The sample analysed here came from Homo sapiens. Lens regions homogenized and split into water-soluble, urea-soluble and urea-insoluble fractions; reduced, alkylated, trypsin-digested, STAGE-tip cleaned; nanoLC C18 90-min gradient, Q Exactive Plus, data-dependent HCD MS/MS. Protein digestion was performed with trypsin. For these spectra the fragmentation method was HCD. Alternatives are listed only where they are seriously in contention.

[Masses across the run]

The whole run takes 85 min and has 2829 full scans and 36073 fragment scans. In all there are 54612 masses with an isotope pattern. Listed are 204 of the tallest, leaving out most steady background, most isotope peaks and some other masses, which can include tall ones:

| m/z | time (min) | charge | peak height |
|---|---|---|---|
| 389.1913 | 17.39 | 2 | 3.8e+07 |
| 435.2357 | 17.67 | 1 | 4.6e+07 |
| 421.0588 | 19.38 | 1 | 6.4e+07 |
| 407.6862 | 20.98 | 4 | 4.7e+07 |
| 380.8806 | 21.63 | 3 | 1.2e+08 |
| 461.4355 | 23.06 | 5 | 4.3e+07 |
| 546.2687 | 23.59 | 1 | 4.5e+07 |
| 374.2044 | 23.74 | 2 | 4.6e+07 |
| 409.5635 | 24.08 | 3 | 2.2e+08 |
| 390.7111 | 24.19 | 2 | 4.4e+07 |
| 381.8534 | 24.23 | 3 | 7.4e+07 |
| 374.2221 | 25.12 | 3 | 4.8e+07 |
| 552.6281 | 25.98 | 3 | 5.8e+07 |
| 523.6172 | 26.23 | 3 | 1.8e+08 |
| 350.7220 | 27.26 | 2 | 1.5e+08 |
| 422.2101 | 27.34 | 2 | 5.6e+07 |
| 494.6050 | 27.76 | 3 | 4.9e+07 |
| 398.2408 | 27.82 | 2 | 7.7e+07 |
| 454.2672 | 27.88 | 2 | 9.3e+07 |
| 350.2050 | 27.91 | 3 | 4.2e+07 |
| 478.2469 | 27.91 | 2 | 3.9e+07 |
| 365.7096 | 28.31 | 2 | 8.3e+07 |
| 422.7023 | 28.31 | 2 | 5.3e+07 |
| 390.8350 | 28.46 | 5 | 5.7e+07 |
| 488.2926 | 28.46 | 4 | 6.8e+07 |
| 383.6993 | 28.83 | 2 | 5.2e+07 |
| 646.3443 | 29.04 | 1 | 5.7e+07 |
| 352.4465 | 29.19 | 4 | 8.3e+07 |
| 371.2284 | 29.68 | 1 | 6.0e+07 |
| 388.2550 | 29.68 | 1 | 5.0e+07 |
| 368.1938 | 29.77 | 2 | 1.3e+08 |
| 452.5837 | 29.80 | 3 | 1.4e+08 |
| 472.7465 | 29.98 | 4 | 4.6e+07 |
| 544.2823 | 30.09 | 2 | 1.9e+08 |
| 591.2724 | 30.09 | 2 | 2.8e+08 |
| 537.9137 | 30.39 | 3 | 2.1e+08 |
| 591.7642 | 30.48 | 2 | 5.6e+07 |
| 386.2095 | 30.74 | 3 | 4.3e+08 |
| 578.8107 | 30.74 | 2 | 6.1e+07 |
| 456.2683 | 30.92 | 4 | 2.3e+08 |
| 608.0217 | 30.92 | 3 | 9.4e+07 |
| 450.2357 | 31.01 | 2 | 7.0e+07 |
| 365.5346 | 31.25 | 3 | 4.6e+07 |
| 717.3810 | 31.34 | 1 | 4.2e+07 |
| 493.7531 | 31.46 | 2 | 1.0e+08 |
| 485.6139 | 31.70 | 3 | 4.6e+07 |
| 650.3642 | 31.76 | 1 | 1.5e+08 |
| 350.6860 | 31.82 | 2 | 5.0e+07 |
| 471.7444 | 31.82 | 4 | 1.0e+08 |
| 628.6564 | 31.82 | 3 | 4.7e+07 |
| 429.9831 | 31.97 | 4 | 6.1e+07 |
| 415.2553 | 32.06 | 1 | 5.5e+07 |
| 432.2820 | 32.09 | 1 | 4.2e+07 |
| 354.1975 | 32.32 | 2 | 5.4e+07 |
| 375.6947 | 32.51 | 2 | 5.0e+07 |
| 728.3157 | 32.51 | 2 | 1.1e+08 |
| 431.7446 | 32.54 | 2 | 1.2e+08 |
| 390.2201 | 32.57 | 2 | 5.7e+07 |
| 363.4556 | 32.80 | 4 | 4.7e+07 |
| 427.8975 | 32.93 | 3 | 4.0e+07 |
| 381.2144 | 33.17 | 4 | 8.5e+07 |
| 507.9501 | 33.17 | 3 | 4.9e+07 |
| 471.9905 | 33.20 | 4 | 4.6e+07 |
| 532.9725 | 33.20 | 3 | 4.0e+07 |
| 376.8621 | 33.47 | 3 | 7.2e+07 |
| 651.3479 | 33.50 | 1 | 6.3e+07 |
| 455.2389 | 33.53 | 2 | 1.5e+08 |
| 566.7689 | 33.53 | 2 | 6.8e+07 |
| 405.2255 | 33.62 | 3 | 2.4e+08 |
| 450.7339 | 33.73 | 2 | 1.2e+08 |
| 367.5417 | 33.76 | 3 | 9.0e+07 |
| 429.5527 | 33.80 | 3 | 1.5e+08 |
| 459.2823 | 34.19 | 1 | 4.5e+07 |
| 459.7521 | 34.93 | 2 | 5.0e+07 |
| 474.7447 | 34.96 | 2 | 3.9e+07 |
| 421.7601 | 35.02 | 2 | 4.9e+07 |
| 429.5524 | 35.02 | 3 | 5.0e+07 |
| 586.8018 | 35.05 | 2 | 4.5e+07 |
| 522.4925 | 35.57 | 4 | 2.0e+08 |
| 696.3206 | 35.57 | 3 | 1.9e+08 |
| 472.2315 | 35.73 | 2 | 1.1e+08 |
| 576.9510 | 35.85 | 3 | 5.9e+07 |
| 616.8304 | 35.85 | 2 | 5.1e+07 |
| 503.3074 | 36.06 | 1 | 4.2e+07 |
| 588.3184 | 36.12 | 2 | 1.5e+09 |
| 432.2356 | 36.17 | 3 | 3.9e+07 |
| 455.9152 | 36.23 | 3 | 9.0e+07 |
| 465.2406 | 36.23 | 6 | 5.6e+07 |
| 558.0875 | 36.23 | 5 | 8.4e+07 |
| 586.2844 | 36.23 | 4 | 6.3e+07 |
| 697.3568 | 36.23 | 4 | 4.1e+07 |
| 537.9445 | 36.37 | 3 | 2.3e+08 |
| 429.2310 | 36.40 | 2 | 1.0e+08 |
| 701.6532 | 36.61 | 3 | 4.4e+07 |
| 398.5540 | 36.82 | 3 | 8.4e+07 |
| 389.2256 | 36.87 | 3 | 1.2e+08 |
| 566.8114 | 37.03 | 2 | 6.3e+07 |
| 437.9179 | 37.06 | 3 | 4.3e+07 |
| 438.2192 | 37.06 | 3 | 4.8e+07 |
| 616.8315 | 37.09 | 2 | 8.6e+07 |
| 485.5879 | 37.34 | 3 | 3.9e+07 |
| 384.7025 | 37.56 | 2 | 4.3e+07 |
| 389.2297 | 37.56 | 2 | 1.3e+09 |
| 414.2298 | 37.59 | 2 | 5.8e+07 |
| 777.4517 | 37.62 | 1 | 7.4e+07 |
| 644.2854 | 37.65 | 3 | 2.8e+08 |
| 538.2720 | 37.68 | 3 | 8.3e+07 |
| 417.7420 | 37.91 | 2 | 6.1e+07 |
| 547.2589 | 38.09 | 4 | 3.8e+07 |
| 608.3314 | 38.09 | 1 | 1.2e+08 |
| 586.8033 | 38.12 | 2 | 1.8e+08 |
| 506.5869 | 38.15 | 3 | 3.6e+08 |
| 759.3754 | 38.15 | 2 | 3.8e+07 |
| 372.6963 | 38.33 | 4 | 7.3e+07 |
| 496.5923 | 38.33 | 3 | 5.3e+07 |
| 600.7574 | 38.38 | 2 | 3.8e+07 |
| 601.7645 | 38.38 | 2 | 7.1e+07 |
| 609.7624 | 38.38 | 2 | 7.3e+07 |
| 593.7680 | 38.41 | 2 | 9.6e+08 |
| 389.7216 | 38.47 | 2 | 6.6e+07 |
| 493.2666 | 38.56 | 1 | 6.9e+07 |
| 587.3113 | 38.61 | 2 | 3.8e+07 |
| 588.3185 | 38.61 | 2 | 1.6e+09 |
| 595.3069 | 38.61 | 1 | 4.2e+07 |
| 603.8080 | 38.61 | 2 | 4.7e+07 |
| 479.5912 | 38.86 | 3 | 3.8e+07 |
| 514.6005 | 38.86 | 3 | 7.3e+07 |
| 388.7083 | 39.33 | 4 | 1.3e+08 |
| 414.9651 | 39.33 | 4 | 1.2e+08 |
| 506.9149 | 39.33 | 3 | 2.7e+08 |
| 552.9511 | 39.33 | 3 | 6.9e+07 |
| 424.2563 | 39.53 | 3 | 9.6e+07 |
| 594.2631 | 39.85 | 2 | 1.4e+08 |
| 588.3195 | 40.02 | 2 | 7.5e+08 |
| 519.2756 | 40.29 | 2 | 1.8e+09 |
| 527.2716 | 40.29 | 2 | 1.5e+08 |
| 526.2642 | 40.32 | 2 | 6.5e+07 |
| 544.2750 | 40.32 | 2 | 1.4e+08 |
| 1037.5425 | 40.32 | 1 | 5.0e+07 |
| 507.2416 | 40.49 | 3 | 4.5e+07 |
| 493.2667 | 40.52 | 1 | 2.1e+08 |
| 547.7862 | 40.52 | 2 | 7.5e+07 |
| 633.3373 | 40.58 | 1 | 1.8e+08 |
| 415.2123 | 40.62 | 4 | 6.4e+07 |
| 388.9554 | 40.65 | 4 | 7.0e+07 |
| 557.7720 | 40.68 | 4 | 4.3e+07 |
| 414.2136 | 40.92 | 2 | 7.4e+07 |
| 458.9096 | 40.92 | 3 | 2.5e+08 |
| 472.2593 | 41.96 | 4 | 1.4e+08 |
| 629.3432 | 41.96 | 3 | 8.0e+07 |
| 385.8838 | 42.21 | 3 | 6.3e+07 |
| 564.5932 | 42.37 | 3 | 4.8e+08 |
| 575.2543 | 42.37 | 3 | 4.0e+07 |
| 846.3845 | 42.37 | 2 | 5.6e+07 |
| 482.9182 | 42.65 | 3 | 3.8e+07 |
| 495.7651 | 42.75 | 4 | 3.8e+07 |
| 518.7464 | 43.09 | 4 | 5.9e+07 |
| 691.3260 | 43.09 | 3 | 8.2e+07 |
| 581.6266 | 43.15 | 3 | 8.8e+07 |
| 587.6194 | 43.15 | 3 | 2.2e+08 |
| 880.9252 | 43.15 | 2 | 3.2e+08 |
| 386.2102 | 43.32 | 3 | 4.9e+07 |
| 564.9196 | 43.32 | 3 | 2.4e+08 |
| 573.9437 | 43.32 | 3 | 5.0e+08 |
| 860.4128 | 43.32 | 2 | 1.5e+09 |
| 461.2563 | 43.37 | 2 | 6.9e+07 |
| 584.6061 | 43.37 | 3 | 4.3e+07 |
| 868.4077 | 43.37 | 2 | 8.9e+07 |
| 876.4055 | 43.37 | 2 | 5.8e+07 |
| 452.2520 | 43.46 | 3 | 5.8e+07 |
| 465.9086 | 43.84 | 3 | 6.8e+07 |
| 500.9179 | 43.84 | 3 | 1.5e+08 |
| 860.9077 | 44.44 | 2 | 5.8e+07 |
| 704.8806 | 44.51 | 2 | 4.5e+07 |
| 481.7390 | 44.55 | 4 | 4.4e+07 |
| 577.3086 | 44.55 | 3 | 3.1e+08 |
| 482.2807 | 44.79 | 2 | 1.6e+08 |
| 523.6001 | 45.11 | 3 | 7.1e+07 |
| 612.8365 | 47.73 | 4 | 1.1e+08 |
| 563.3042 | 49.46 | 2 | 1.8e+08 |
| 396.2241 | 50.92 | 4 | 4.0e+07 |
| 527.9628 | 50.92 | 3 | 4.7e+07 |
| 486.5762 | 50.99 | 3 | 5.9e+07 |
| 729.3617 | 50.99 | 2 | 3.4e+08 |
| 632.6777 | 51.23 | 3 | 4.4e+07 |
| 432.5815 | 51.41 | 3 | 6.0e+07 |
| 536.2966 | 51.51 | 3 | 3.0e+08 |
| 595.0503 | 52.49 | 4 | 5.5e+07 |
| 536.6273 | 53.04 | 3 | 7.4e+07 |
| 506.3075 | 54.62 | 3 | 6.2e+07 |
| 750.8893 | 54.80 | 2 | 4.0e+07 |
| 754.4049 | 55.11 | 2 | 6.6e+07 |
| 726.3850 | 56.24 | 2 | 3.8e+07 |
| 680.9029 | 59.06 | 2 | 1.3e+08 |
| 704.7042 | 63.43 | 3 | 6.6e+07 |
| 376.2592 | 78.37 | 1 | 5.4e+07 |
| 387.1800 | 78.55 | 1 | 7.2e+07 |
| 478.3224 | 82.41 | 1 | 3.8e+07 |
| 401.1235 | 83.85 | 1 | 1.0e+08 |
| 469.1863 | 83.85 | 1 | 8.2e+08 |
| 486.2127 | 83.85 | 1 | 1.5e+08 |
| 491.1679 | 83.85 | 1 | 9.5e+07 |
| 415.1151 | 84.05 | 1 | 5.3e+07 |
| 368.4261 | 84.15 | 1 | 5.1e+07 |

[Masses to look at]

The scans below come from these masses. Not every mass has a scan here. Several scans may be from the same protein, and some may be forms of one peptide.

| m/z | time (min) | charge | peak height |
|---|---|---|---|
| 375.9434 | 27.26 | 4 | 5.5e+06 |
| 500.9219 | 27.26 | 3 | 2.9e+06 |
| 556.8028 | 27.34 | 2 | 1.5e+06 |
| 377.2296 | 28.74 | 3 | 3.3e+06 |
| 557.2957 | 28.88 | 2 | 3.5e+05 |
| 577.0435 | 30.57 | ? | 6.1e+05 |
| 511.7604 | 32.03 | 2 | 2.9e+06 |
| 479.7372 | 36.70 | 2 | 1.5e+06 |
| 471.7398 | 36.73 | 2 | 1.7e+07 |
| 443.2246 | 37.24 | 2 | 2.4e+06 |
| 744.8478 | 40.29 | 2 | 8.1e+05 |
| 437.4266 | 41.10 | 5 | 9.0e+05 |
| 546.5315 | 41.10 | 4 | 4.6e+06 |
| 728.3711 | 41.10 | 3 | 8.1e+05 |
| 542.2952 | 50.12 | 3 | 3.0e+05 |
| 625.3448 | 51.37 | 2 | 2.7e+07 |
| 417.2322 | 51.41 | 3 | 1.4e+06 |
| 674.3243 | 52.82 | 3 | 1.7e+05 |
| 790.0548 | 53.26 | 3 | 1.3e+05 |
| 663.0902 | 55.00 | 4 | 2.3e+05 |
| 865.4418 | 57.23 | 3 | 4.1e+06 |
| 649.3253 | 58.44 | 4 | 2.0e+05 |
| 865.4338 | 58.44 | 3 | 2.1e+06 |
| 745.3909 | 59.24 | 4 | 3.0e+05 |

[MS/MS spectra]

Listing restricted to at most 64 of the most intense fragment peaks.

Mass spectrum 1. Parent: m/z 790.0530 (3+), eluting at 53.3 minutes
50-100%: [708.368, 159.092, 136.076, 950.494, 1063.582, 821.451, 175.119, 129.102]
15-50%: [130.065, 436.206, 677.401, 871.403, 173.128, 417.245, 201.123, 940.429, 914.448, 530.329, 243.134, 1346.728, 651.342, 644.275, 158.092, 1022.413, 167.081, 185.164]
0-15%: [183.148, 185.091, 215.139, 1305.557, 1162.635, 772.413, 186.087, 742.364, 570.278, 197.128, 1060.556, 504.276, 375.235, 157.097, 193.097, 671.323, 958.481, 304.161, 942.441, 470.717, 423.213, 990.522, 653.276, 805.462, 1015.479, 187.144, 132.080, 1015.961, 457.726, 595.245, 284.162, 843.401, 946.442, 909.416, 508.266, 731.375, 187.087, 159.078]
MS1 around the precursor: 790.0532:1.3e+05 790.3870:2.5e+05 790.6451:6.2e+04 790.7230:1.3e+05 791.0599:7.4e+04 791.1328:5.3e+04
Assignments:
157.10  int PS-CO
158.09  y1-NH3
167.08  int PS-H2O
173.13  int TV-CO
175.12  y1
185.09  int PS
201.12  int TV
215.14  int LE-CO
243.13  int LE
284.16  int PSV
375.24  y3
423.21  b3
436.21  b7 2+
504.28  y4
570.28  b4
644.28  b11-H2O 2+
651.34  y5
653.28  b11 2+
671.32  b5
708.37  y6
742.36  b6
821.45  y7
871.40  b7
950.49  y8
1022.41  b8
1063.58  y9
1162.64  y10
1305.56  b11
1346.73  y12
Rank 1: RHEFTAEC(triox)PSVLELGFETVR
Probability correct: 90%
From: Beta-crystallin A4 (CRYBA4, P53673)

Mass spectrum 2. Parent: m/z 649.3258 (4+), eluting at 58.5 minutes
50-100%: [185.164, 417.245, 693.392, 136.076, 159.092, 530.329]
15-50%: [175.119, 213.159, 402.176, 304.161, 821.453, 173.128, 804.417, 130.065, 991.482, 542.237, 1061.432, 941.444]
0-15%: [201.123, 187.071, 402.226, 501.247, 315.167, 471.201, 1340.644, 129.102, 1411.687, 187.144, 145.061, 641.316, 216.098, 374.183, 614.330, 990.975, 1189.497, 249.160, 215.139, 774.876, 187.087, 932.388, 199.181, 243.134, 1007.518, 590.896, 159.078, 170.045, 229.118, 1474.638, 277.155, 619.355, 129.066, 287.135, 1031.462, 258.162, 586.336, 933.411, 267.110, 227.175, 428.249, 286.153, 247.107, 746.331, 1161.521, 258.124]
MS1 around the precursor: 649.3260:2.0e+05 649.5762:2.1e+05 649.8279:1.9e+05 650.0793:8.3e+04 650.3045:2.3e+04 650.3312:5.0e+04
Assignments:
129.07  int GA
136.08  imm(Y)
145.06  int SG
159.08  int Q(deam)G-CO
159.09  imm(W)
173.13  int LS-CO
175.12  y1
185.16  a2
187.07  int Q(deam)G
199.18  int IL-CO
201.12  int LS
213.16  b2
215.14  int LE-CO
216.10  int SGA
227.18  int IL
243.13  int LE
249.16  int YI-CO
258.12  int AW
267.11  int EH
277.16  int YI
286.15  y2-H2O
287.14  y2-NH3
304.16  y2
402.18  int SGAW
402.23  y6-H2O 2+
417.25  y3
428.25  b5
471.20  int GFEH
530.33  y4
586.34  a6
614.33  b6
693.39  y5
774.88  y13 2+
804.42  y6-NH3
821.45  y6
941.44  y16 2+
990.98  y17 2+
991.48  y17 2+ 13C
1007.52  y8
1340.64  y11
1411.69  y12
Rank 1: VLSGAWVGFEHAGFQ(deam)GQ(deam)QYILER
Probability correct: 95%
From: Beta-crystallin A4 (CRYBA4, P53673)

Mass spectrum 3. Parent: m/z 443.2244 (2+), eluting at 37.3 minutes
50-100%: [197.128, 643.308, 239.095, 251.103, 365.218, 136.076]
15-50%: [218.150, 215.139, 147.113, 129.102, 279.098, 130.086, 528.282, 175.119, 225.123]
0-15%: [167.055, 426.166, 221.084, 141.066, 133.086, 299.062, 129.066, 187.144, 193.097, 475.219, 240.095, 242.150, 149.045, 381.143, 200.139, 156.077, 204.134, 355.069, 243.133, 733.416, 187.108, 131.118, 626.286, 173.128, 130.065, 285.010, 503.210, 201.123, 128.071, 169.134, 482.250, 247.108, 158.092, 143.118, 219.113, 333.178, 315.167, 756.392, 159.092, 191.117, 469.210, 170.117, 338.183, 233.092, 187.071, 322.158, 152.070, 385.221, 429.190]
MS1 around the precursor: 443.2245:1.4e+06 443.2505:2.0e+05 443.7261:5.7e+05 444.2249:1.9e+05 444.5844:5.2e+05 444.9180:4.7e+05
Assignments:
129.10  y1-H2O
130.09  y1-NH3
136.08  imm(Y)
147.11  y1
191.12  int FA-CO
200.14  y2-H2O
201.12  y2-NH3
215.14  a2
218.15  y2
219.11  int FA
225.12  b2-H2O
243.13  b2
251.10  int DY-CO
279.10  int DY
322.16  y5 2+
365.22  y3
426.17  int DYF
503.21  b4-H2O
528.28  y4
626.29  y5-NH3
643.31  y5
756.39  y6
Rank 1: ELDYFAK
Probability correct: 98%
From: Phosphoglycerate kinase 2 (PGK2, P07205)

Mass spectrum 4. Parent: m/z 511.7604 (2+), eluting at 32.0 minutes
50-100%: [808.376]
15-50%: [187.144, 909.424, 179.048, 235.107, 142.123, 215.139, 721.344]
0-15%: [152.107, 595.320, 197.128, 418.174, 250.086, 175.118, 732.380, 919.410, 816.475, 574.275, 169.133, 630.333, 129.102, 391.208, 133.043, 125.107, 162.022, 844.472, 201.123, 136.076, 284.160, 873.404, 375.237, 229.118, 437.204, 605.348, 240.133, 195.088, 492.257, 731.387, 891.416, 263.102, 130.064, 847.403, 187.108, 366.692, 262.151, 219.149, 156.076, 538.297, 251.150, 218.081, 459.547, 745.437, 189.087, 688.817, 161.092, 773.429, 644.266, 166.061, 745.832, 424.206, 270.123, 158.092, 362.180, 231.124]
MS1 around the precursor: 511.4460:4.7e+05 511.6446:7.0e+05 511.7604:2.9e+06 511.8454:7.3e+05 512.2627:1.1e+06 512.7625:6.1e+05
Assignments:
133.04  imm(C(cam))
161.09  int TS-CO
179.05  y1
187.14  a2
189.09  int TS
197.13  b2-H2O
215.14  b2
235.11  int SF
240.13  int PAA
250.09  y2
284.16  b3-H2O
391.21  int SFR
418.17  y4
492.26  int TSFR
574.28  y5
721.34  y6
745.44  a7
773.43  b7
808.38  y7
816.48  a8
844.47  b8
891.42  y8-H2O
909.42  y8
Rank 1: LTSFRPAAC(cam)
Probability correct: 99%
From: Beta-crystallin A4 (CRYBA4, P53673)

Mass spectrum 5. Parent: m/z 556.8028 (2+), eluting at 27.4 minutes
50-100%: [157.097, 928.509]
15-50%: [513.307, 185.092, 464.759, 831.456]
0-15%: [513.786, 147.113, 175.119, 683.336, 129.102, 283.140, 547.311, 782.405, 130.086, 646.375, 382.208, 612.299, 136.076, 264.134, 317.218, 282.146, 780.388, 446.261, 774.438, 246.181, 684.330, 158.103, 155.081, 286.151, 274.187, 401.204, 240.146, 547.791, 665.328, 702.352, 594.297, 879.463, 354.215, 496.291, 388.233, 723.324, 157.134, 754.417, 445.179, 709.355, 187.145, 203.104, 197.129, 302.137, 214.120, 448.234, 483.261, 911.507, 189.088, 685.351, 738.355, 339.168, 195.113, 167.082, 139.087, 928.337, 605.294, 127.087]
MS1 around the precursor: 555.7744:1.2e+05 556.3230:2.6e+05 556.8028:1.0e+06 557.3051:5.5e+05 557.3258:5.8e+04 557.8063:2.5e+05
Assignments:
127.09  int PG-CO
129.10  y1-H2O
130.09  y1-NH3
147.11  y1
155.08  int PG
157.10  a2
167.08  b2-H2O
185.09  b2
195.11  int PP
246.18  y2
264.13  b3-H2O
282.15  b3
283.14  int PGQ
302.14  int TEA
317.22  y3
339.17  b4
382.21  int PGQV
401.20  int VTEA
446.26  y4
464.76  y9 2+
547.31  y5
547.79  prec-H2O 2+
612.30  int PGQVTE
646.38  y6
774.44  y7
831.46  y8
928.51  y9
Rank 1: SPPGQVTEAVK
Probability correct: 99%
From: Aldo-keto reductase family 1 member B1 (AKR1B1, P15121)

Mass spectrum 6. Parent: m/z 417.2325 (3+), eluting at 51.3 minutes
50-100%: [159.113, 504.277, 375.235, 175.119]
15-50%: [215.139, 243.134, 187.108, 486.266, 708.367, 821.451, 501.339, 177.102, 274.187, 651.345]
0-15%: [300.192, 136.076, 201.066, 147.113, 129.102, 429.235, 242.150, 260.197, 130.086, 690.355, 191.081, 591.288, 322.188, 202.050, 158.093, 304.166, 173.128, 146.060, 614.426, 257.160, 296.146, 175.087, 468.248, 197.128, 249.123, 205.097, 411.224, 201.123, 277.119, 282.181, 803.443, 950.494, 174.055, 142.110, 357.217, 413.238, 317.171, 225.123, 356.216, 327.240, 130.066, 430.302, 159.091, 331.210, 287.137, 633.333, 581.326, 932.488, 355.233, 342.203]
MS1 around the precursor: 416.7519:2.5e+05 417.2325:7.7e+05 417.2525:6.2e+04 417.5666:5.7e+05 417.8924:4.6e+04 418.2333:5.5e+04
Compared with scan 1, the neutral mass is about 1118.46 Da lighter. Recurring here: scan 1's y1, y3, y4, y5, y6, y7 and y8.
Assignments:
158.09  y1-NH3
159.11  a2
173.13  int TV-CO
175.12  y1
177.10  int GF-CO
187.11  b2
201.12  int TV
205.10  int GF
215.14  int LE-CO
225.12  int LE-H2O
243.13  int LE
249.12  int FE-CO
257.16  y2-NH3
274.19  y2
277.12  int FE
282.18  b3-H2O
300.19  b3
317.17  y5-H2O 2+
342.20  int VLE
356.22  int LEL
375.24  y3
413.24  int LELG
429.24  b4
486.27  y4-H2O
504.28  y4
581.33  b6-H2O
633.33  y5-H2O
651.35  y5
690.36  y6-H2O
708.37  y6
803.44  y7-H2O
821.45  y7
932.49  y8-H2O
950.49  y8
Rank 1: SVLELGFETVR
Probability correct: 99%
From: Beta-crystallin A4 (CRYBA4, P53673)

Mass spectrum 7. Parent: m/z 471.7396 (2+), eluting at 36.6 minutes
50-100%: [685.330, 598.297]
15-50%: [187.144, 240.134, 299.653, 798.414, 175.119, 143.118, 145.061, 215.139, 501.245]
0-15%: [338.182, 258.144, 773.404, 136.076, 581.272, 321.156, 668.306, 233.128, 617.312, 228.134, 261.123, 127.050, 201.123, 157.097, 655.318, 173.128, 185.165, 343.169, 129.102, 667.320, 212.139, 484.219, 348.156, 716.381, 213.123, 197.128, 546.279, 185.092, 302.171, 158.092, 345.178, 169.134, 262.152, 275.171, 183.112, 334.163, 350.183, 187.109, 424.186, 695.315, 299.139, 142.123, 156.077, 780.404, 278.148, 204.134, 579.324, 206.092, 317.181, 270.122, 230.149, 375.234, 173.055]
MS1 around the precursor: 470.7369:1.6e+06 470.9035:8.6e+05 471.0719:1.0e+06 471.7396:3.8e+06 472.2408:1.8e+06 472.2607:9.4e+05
Assignments: none
Rank 1: no reliable match

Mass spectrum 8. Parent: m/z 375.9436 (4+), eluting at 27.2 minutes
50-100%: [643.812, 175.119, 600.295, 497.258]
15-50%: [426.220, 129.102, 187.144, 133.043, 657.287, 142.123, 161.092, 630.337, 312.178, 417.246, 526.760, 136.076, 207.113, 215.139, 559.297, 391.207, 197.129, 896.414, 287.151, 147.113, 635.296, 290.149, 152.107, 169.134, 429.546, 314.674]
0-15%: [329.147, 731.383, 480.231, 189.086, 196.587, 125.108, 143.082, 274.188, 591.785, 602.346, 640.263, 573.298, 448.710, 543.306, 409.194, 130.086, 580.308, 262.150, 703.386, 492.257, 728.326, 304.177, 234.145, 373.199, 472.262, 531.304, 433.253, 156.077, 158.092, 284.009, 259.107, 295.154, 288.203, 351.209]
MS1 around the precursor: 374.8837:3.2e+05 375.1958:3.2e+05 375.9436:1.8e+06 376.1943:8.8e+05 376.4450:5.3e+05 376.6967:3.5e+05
Compared with scan 4, the neutral mass is about 478.24 Da heavier. Recurring here: scan 4's b2. Moved by the same mass: scan 4's y1 to 657.29 (y5 here), y2 to 728.33 (y6 here), y4 to 896.41 (y8 here).
Assignments:
133.04  imm(C(cam))
143.08  int AA
158.09  y1-NH3
161.09  int TS-CO
175.12  y1
187.14  a2
189.09  int TS
197.13  b2-H2O
215.14  b2
295.15  y2-NH3
304.18  int FR
312.18  y2
329.15  y5 2+
373.20  int SFR-H2O
391.21  int SFR
409.19  y3-NH3
426.22  y3
429.55  y11 3+
448.71  y8 2+
480.23  y4-NH3
492.26  int TSFR
497.26  y4
526.76  y9 2+
591.79  y10-NH3 2+
600.30  y10 2+
635.30  y11-NH3 2+
640.26  y5-NH3
643.81  y11 2+
657.29  y5
728.33  y6
896.41  y8
Rank 1: LTSFRPAAC(cam)ANHR
Probability correct: 99%
From: Beta-crystallin A4 (CRYBA4, P53673)

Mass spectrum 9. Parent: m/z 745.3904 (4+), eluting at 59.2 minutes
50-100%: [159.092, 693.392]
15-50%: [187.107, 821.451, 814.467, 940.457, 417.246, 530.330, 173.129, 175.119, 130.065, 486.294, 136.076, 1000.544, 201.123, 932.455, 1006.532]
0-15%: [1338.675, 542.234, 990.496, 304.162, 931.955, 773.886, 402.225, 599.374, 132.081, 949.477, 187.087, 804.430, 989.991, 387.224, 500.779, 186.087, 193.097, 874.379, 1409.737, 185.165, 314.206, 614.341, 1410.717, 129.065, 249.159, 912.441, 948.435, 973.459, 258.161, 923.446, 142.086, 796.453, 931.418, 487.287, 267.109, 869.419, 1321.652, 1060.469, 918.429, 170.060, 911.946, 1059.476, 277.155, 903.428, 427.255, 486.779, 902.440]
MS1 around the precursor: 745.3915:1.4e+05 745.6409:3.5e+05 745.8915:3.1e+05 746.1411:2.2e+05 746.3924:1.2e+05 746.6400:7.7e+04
Against scan 2, this peptide measures about 384.26 Da heavier. Recurring here: that scan's y1, y2, y3, y4, y5 and y6.
Assignments:
129.07  int GA
136.08  imm(Y)
159.09  imm(W)
173.13  a2
175.12  y1
186.09  int QG
201.12  b2
249.16  int YI-CO
267.11  int EH
277.16  int YI
304.16  y2
387.22  b3
402.23  y6-H2O 2+
417.25  y3
486.29  b4
500.78  b9 2+
530.33  y4
599.37  b5
693.39  y5
773.89  y13 2+
796.45  b8-H2O
804.43  y6-NH3
814.47  b8
821.45  y6
903.43  y15-NH3 2+
911.95  y15 2+
912.44  y15 2+ 13C
940.46  y16 2+
989.99  y17 2+
990.50  y17 2+ 13C
1000.54  b9
1006.53  y8
1321.65  y11-NH3
1338.68  y11
Rank 1: SLK(cm)VLSGAWVGFEHAGFQGQQYILER
Probability correct: 75%
From: Beta-crystallin A4 (CRYBA4, P53673), if the peptide is right

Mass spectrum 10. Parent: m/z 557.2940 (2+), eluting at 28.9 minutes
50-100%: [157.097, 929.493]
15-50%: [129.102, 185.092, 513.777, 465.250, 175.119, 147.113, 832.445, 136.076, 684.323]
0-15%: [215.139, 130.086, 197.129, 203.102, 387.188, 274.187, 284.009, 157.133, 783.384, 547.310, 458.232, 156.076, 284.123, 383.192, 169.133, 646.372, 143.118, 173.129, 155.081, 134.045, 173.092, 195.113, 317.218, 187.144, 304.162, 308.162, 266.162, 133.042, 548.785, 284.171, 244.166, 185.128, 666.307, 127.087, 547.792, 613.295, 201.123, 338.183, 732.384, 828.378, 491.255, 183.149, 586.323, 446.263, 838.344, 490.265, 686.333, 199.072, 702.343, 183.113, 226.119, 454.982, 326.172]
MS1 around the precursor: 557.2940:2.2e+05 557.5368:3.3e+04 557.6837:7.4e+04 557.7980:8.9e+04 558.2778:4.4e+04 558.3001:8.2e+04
Against scan 5, the neutral mass is about 0.98 Da heavier. The peaks in common include that scan's b2, y1, y3, y4, y5 and y6. Shifted by that mass, divided by the ion's charge: that scan's y8 to 832.45, y9 to 929.49, y9 2+ to 465.25.
Assignments:
127.09  int PG-CO
129.10  y1-H2O
130.09  y1-NH3
147.11  y1
155.08  int PG
157.10  a2
173.13  int VT-CO
183.11  int VT-H2O
185.09  b2
195.11  int PP
201.12  int VT
284.12  int PGQ(deam)
317.22  y3
383.19  int PGQ(deam)V
387.19  int GQ(deam)VT
446.26  y4
465.25  y9 2+
513.78  y10 2+
547.31  y5
548.79  prec-NH3 2+
646.37  y6
832.45  y8
929.49  y9
Rank 1: SPPGQ(deam)VTEAVK
Probability correct: 98%
From: Aldo-keto reductase family 1 member B1 (AKR1B1, P15121)

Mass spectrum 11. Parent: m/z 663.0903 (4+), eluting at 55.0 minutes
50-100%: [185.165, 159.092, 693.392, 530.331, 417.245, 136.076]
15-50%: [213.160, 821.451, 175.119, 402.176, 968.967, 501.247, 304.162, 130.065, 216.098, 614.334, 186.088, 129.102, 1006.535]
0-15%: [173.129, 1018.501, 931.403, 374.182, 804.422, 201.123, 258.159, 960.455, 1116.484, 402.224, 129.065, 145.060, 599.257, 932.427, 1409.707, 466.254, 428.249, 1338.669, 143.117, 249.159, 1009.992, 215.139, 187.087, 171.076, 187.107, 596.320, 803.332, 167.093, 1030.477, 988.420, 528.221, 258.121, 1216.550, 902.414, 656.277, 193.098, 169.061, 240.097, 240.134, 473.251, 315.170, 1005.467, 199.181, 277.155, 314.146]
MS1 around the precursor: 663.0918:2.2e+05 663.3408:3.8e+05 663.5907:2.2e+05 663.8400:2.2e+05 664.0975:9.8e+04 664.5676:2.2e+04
Relative to scan 2, the neutral mass is about 55.06 Da heavier. Recurring here: scan 2's b5, b6, y1, y2, y3, y4, y5 and y6. Shifted by that mass, divided by the ion's charge: scan 2's y16 2+ to 968.97, y17 2+ to 1018.50.
Assignments:
129.07  int GA
136.08  imm(Y)
145.06  int SG
159.09  imm(W)
173.13  int LS-CO
175.12  y1
185.17  a2
186.09  int QG
201.12  int LS
213.16  b2
216.10  int SGA
249.16  int YI-CO
258.12  int AW
277.16  int YI
304.16  y2
314.15  int QGQ
402.18  int SGAW
402.22  y6-H2O 2+
417.25  y3
428.25  b5
466.25  y7-H2O 2+
528.22  int GFEH(cam)
530.33  y4
596.32  b6-H2O
614.33  b6
693.39  y5
804.42  y6-NH3
821.45  y6
960.46  y16-NH3 2+
968.97  y16 2+
1006.54  y8
1009.99  y17-NH3 2+
1018.50  y17 2+
1338.67  y11
1409.71  y12
Rank 1: VLSGAWVGFEH(cam)AGFQGQQYILER
Probability correct: 55%
Alternatives: VLSGAWVGFE(cam)HAGFQGQQYILER - 15%
From: Beta-crystallin A4 (CRYBA4, P53673), if the peptide is right

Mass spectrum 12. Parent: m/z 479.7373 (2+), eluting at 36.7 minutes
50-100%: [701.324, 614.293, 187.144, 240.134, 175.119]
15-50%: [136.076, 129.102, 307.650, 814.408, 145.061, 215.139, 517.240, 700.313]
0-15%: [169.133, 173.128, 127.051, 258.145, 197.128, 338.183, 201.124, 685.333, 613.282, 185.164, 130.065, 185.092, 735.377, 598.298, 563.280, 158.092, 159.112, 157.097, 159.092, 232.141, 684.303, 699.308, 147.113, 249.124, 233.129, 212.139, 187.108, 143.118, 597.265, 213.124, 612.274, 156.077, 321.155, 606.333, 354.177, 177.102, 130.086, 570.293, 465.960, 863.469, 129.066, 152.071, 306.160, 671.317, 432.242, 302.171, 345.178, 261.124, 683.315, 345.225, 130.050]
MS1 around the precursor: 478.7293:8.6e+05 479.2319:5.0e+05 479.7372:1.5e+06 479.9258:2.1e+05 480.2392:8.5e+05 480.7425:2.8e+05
Assignments: none
Rank 1: unidentified

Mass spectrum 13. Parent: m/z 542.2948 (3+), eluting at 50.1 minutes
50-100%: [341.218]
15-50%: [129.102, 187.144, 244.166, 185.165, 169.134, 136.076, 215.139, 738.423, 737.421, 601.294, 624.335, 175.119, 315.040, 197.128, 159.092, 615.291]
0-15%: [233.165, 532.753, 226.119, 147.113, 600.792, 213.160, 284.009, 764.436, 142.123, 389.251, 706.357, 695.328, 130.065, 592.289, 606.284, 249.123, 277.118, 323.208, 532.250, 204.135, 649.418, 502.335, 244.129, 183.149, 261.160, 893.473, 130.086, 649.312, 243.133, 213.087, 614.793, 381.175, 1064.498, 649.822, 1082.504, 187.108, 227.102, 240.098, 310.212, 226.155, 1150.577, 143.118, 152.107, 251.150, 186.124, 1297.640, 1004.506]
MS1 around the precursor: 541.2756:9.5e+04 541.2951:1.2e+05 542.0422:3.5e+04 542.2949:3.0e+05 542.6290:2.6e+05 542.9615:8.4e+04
Assignments:
129.10  y1-H2O
130.09  y1-NH3
147.11  y1
187.11  y3-NH3 2+
187.14  a2
197.13  b2-H2O
215.14  b2
310.21  b3-H2O
764.44  y6
893.47  y7
1004.51  y8-NH3
1150.58  y9
1297.64  y10
Rank 1: LTIFEQENFLGK(cm)K
Probability correct: 65%
From: Beta-crystallin A4 (CRYBA4, P53673), if the peptide is right

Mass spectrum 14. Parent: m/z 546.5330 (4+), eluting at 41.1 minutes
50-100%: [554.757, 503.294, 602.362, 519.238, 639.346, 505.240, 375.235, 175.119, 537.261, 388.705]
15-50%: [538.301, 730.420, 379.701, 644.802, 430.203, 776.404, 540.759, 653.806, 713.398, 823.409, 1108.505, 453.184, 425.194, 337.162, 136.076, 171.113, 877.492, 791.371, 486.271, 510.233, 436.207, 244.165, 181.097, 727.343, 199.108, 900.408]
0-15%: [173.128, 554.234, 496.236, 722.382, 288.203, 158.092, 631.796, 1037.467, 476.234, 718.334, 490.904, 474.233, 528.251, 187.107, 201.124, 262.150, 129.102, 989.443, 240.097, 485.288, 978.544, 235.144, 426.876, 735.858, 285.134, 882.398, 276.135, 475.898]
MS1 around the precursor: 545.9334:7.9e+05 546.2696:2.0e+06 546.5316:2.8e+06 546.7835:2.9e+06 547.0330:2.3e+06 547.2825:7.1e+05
Assignments:
158.09  y1-NH3
171.11  int PT-CO
173.13  int SI-CO
175.12  y1
181.10  int PT-H2O
199.11  int PT
201.12  int SI
276.14  int FQ
285.13  b2
288.20  y2
375.24  y3
436.21  b11 3+
474.23  int PTFQ
486.27  y4-NH3
503.29  y4
510.23  b8-H2O 2+
519.24  b8 2+
538.30  y9 2+
554.76  b9 2+
602.36  y5
644.80  b11-H2O 2+
653.81  b11 2+
713.40  y6-NH3
718.33  b12-H2O 2+
727.34  b12 2+
730.42  y6
791.37  b13 2+
877.49  y7
882.40  b7-H2O
900.41  b7
978.54  y8
1037.47  b8
1108.51  b9
Rank 1: HFREWGSHAPTFQVQSIR
Probability correct: 99%
From: Beta-crystallin A4 (CRYBA4, P53673)

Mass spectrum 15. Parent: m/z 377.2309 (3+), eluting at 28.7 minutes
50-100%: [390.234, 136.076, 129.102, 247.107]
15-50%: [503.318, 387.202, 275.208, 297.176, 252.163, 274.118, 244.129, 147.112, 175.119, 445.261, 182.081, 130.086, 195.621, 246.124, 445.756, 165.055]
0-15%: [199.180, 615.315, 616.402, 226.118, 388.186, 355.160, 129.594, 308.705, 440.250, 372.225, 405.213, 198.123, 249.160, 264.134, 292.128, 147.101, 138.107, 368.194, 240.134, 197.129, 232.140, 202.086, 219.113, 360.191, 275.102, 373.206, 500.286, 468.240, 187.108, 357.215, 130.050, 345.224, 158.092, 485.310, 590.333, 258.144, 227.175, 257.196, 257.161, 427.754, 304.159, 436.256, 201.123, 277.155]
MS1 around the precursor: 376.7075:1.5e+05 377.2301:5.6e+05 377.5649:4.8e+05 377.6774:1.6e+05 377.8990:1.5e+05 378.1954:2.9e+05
Assignments:
129.10  y1-H2O
130.09  y1-NH3
147.11  y1
187.11  y3-NH3 2+
195.62  y3 2+
240.13  b2-NH3
244.13  y2-H2O
252.16  y4 2+
257.16  b2
308.71  y5 2+
357.22  int IKN(deam)
372.23  y3-H2O
373.21  y3-NH3
390.23  y3
485.31  y4-H2O
503.32  y4
616.40  y5
Rank 1: KQAWLIKN(deam)K
Probability correct: 85%
From: Solute carrier family 12 member 1 (SLC12A1, Q13621)

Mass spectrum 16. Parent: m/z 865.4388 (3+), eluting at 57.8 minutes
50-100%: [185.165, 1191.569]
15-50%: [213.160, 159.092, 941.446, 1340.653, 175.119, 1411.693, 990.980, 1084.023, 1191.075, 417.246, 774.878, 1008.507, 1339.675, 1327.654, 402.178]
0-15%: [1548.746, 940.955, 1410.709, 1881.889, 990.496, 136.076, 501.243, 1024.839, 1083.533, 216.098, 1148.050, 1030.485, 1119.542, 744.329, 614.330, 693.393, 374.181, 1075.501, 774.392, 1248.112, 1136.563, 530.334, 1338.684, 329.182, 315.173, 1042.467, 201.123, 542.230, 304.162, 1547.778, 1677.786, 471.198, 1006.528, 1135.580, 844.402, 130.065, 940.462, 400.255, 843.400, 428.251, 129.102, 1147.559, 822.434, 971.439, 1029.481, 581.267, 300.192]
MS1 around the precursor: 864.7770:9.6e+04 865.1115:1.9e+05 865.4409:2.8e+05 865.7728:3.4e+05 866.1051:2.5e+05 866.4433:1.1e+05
Same neutral mass as scan 2, at another charge. A modification may sit on another residue here, which would move the fragments between the two sites. Recurring here: scan 2's y3, y4, y5, y11, y12, y13 2+, y16 2+ and y17 2+.
Assignments:
136.08  imm(Y)
159.09  imm(W)
175.12  y1
185.17  a2
201.12  int LS
213.16  b2
216.10  int SGA
300.19  b3
304.16  y2
329.18  int LSGA
400.26  a5
402.18  int SGAW
417.25  y3
428.25  b5
471.20  int GFEH
530.33  y4
614.33  b6
693.39  y5
774.88  y13 2+
822.43  y6
941.45  y16 2+
990.50  y8-H2O
990.98  y17 2+
1008.51  y8
1075.50  y18-NH3 2+
1084.02  y18 2+
1119.54  y19 2+
1136.56  y9
1148.05  y20 2+
1191.57  y21 2+
1248.11  y22 2+
1340.65  y11
1411.69  y12
1548.75  y13
1677.79  y14
1881.89  y16
Rank 1: VLSGAWVGFEHAGFQGQ(deam)Q(deam)YILER
Probability correct: 95%
From: Beta-crystallin A4 (CRYBA4, P53673)

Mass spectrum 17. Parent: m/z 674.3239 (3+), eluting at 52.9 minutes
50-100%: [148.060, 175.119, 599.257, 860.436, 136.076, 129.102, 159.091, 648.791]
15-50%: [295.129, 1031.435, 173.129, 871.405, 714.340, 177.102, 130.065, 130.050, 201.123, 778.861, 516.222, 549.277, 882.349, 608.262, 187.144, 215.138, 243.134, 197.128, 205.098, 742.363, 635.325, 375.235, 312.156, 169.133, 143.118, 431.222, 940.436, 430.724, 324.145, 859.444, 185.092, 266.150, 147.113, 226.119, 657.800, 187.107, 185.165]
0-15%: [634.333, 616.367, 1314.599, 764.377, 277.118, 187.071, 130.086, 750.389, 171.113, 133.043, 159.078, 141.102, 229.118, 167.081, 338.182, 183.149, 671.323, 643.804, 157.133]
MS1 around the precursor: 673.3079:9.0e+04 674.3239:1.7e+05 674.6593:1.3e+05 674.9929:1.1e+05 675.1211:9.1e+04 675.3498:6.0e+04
Compared with scan 1, this peptide measures about 347.19 Da lighter. Shared peaks include that scan's b5, b6 and b7.
Assignments:
130.05  y1-H2O
133.04  imm(C(cam))
148.06  y1
277.12  y2-H2O
295.13  y2
516.22  b8 2+
599.26  b10-H2O 2+
608.26  b10 2+
648.79  b11-H2O 2+
657.80  b11 2+
671.32  b5
714.34  b12 2+
742.36  b6
778.86  b13 2+
871.41  b7
1031.44  b8
1314.60  b11
Rank 1: RHEFTAEC(cam)PSVLELGFE
Probability correct: 99%
From: Beta-crystallin A4 (CRYBA4, P53673)

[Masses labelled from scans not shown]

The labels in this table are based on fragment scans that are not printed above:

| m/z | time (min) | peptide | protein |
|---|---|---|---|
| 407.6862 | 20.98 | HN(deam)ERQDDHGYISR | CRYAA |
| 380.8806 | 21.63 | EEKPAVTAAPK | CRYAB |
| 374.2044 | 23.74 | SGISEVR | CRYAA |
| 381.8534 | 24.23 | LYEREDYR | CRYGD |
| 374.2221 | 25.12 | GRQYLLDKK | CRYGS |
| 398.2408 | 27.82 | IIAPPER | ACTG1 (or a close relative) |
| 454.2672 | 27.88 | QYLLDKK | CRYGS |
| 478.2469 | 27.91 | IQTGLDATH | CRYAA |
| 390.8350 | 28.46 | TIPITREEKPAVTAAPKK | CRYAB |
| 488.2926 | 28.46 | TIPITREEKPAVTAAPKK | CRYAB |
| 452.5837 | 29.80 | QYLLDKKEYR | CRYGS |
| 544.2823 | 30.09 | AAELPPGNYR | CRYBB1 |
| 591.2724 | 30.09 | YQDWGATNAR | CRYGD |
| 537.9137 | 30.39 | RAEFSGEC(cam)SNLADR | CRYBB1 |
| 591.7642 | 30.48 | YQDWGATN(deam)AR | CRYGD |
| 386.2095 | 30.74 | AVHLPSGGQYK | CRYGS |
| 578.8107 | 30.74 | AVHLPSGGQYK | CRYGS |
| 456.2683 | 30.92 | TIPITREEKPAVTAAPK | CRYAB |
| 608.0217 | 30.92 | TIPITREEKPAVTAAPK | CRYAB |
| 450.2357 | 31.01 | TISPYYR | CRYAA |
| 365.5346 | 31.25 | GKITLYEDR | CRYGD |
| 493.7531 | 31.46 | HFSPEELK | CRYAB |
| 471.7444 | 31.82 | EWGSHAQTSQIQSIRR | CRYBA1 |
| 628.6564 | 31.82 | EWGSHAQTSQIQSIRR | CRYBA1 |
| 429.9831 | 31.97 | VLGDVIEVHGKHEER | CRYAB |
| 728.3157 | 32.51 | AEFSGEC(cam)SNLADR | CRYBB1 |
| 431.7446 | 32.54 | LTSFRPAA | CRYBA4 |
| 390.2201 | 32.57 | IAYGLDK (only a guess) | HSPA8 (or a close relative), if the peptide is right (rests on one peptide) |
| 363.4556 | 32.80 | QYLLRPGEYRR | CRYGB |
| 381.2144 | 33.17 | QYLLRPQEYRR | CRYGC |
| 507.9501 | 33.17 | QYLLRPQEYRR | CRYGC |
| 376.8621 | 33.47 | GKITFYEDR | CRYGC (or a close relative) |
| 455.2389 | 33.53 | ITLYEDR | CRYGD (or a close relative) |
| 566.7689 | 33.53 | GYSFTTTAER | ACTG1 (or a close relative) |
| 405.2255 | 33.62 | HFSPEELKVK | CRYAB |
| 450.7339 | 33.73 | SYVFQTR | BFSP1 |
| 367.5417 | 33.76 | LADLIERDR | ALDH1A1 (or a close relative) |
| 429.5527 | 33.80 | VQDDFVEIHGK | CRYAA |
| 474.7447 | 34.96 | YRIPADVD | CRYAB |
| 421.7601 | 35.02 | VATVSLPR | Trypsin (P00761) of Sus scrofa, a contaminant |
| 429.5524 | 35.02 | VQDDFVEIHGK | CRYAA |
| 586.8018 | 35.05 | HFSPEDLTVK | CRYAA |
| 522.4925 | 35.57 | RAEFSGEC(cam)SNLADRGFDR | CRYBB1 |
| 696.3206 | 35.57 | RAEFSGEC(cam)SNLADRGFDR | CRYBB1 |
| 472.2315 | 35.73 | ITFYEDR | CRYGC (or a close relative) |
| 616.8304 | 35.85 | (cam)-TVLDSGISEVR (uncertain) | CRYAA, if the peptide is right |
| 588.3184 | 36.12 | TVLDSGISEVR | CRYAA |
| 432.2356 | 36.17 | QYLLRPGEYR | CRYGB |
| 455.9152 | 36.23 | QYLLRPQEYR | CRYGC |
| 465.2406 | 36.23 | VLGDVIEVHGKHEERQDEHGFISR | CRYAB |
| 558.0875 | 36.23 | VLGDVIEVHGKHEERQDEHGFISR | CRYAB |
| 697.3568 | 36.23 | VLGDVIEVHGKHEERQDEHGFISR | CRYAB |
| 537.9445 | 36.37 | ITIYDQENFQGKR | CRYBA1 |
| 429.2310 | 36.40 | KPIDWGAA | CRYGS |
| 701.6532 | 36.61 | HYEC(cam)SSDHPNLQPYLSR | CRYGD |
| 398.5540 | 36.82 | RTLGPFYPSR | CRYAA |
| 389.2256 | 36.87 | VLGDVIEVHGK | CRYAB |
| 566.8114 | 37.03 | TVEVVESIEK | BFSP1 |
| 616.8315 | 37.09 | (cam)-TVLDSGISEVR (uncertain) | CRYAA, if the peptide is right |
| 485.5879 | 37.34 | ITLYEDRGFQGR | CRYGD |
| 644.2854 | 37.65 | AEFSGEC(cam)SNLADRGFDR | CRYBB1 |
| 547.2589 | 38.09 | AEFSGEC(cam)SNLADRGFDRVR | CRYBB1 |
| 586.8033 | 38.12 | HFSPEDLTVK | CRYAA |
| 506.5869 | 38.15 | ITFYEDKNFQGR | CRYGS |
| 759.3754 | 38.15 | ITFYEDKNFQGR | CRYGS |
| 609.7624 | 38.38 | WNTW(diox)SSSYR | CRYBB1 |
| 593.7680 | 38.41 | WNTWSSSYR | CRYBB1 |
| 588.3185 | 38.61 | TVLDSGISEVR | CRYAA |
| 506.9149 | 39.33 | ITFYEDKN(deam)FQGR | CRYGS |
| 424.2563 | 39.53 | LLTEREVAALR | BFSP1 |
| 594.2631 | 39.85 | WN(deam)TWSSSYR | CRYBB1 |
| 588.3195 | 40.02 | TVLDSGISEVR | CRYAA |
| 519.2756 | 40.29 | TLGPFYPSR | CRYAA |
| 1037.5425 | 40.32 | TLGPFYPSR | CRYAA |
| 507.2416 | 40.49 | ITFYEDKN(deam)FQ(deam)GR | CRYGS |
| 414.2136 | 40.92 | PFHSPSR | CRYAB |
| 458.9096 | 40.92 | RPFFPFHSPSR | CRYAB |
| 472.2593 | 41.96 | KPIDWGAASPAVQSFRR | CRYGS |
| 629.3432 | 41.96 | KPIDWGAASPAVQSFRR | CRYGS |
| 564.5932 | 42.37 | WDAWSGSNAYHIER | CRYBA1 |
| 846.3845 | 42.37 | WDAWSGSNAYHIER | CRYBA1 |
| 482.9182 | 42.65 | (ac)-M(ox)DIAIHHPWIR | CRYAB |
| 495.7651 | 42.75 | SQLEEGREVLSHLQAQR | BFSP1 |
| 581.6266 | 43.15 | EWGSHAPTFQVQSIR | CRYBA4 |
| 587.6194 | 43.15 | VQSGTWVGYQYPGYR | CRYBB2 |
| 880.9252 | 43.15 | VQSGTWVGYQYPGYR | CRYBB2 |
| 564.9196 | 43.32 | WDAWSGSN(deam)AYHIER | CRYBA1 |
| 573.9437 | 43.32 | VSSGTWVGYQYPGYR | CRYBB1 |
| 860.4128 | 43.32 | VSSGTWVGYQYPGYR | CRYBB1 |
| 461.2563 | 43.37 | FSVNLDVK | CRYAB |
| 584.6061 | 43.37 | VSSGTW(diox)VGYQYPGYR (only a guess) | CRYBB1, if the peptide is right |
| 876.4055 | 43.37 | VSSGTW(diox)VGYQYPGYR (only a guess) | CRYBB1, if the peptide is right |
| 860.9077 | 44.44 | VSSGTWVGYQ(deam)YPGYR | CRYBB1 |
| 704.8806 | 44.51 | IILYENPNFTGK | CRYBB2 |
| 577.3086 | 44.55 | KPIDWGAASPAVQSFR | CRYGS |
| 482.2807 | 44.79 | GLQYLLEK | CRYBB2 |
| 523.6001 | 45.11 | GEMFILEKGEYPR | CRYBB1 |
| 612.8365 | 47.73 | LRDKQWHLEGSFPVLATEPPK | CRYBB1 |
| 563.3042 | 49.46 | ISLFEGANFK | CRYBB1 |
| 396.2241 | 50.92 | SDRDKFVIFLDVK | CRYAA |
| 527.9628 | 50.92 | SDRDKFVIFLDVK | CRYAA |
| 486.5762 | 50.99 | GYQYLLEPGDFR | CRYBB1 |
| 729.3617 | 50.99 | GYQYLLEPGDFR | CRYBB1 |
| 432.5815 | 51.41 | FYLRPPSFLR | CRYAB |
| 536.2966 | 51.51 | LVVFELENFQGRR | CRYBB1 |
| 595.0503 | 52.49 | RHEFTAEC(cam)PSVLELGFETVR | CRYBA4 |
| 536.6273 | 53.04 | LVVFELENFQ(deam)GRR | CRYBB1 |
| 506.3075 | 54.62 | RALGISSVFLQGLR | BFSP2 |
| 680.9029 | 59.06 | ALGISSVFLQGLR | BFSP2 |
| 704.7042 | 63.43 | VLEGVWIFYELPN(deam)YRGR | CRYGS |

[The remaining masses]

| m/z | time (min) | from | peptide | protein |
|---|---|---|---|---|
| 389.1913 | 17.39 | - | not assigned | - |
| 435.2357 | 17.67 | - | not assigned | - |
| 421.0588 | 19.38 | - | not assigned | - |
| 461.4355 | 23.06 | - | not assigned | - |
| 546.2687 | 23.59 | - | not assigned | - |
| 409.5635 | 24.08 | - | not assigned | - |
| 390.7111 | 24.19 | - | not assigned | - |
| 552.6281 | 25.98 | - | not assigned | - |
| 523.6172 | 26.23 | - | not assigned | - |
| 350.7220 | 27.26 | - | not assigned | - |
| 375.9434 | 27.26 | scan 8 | LTSFRPAAC(cam)ANHR | CRYBA4 |
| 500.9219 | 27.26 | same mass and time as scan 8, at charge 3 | LTSFRPAAC(cam)ANHR | CRYBA4 |
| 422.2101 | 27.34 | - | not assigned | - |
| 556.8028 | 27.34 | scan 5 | SPPGQVTEAVK | AKR1B1 |
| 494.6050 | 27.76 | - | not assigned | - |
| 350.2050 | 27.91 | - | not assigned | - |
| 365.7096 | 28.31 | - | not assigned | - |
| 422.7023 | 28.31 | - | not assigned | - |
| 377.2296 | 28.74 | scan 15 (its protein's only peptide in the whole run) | KQAWLIKN(deam)K | SLC12A1 (rests on one peptide) |
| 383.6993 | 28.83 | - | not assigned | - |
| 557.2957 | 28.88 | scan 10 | SPPGQ(deam)VTEAVK | AKR1B1 |
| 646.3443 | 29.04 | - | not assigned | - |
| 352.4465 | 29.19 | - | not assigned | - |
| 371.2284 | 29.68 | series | probably an ethoxylated polymer, one of a series 44.026 Da apart in neutral mass | - |
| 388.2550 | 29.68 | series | probably an ethoxylated polymer, one of a series 44.026 Da apart in neutral mass | - |
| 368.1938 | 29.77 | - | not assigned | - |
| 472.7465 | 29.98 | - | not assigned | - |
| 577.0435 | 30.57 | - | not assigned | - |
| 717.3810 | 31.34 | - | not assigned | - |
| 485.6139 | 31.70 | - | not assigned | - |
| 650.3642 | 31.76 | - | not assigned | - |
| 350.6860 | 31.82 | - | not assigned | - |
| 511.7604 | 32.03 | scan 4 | LTSFRPAAC(cam) | CRYBA4 |
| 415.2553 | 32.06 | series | probably an ethoxylated polymer, one of a series 44.026 Da apart in neutral mass | - |
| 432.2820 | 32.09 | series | probably an ethoxylated polymer, one of a series 44.026 Da apart in neutral mass | - |
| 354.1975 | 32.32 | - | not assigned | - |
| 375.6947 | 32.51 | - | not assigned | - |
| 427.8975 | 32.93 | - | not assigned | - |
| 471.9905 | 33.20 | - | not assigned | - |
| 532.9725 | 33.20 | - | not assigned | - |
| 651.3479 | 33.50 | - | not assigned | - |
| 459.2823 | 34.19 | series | probably an ethoxylated polymer, one of a series 44.026 Da apart in neutral mass | - |
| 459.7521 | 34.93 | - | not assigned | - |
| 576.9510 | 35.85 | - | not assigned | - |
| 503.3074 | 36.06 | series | probably an ethoxylated polymer, one of a series 44.026 Da apart in neutral mass | - |
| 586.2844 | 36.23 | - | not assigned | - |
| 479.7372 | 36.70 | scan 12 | not assigned | - |
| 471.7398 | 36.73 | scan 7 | not assigned | - |
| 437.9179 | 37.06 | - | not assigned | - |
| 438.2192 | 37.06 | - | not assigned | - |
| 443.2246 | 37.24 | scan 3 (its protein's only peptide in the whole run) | ELDYFAK | PGK2 (rests on one peptide) |
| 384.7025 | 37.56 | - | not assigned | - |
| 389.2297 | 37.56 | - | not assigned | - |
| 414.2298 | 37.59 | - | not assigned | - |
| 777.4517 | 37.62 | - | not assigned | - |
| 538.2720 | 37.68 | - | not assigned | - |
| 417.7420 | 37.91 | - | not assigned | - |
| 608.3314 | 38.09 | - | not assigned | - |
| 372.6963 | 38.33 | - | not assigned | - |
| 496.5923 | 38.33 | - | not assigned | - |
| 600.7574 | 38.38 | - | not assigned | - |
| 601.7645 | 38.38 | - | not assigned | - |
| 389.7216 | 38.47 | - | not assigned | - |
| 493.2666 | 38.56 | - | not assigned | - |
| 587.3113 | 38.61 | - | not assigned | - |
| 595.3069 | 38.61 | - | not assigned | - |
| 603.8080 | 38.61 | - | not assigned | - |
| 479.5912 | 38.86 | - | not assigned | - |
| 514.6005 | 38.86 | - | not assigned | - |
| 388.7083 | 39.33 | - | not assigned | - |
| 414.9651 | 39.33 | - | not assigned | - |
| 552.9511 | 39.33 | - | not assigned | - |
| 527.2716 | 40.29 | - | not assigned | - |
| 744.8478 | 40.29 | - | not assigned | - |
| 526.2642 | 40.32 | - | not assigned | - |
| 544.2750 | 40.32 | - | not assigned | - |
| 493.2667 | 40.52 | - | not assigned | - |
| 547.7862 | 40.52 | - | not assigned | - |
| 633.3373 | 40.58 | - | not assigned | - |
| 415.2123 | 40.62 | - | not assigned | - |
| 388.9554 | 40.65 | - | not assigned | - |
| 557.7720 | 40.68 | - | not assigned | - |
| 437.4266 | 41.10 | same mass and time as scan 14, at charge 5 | HFREWGSHAPTFQVQSIR | CRYBA4 |
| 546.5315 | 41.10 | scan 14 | HFREWGSHAPTFQVQSIR | CRYBA4 |
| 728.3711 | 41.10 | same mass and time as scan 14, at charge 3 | HFREWGSHAPTFQVQSIR | CRYBA4 |
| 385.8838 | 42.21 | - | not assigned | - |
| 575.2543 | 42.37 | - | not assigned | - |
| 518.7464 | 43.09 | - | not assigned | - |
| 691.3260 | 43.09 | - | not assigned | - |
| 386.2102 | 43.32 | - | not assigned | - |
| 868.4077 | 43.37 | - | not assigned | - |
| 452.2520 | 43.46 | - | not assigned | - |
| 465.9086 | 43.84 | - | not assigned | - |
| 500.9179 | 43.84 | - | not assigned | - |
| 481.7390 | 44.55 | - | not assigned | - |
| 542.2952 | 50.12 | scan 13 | LTIFEQENFLGK(cm)K (uncertain) | CRYBA4, if the peptide is right |
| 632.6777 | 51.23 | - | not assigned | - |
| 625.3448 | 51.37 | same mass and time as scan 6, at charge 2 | SVLELGFETVR | CRYBA4 |
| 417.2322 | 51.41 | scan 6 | SVLELGFETVR | CRYBA4 |
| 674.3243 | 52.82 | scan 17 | RHEFTAEC(cam)PSVLELGFE | CRYBA4 |
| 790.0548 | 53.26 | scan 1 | RHEFTAEC(triox)PSVLELGFETVR | CRYBA4 |
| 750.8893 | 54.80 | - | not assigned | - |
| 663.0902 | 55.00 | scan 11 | VLSGAWVGFEH(cam)AGFQGQQYILER (uncertain) | CRYBA4, if the peptide is right |
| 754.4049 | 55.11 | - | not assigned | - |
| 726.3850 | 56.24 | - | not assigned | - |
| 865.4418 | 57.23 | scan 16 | VLSGAWVGFEHAGFQGQ(deam)Q(deam)YILER | CRYBA4 |
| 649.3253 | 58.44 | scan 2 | VLSGAWVGFEHAGFQ(deam)GQ(deam)QYILER | CRYBA4 |
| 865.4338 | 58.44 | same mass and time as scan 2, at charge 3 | VLSGAWVGFEHAGFQ(deam)GQ(deam)QYILER | CRYBA4 |
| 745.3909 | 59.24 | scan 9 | SLK(cm)VLSGAWVGFEHAGFQGQQYILER (uncertain) | CRYBA4, if the peptide is right |
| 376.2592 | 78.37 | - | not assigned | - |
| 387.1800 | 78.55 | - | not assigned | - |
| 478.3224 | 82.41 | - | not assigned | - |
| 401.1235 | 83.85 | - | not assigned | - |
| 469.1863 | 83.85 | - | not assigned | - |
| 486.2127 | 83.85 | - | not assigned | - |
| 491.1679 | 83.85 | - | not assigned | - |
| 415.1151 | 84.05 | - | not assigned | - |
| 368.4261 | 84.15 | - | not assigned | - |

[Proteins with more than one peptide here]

- Scans 1, 2, 4, 6, 8, 14, 16 and 17: 7 peptides of Beta-crystallin A4 (CRYBA4, P53673). These scans cover residues 26-45, 49-71, 91-103 and 175-192 of its 196 residues. Scans 9, 11 and 13 may belong here too.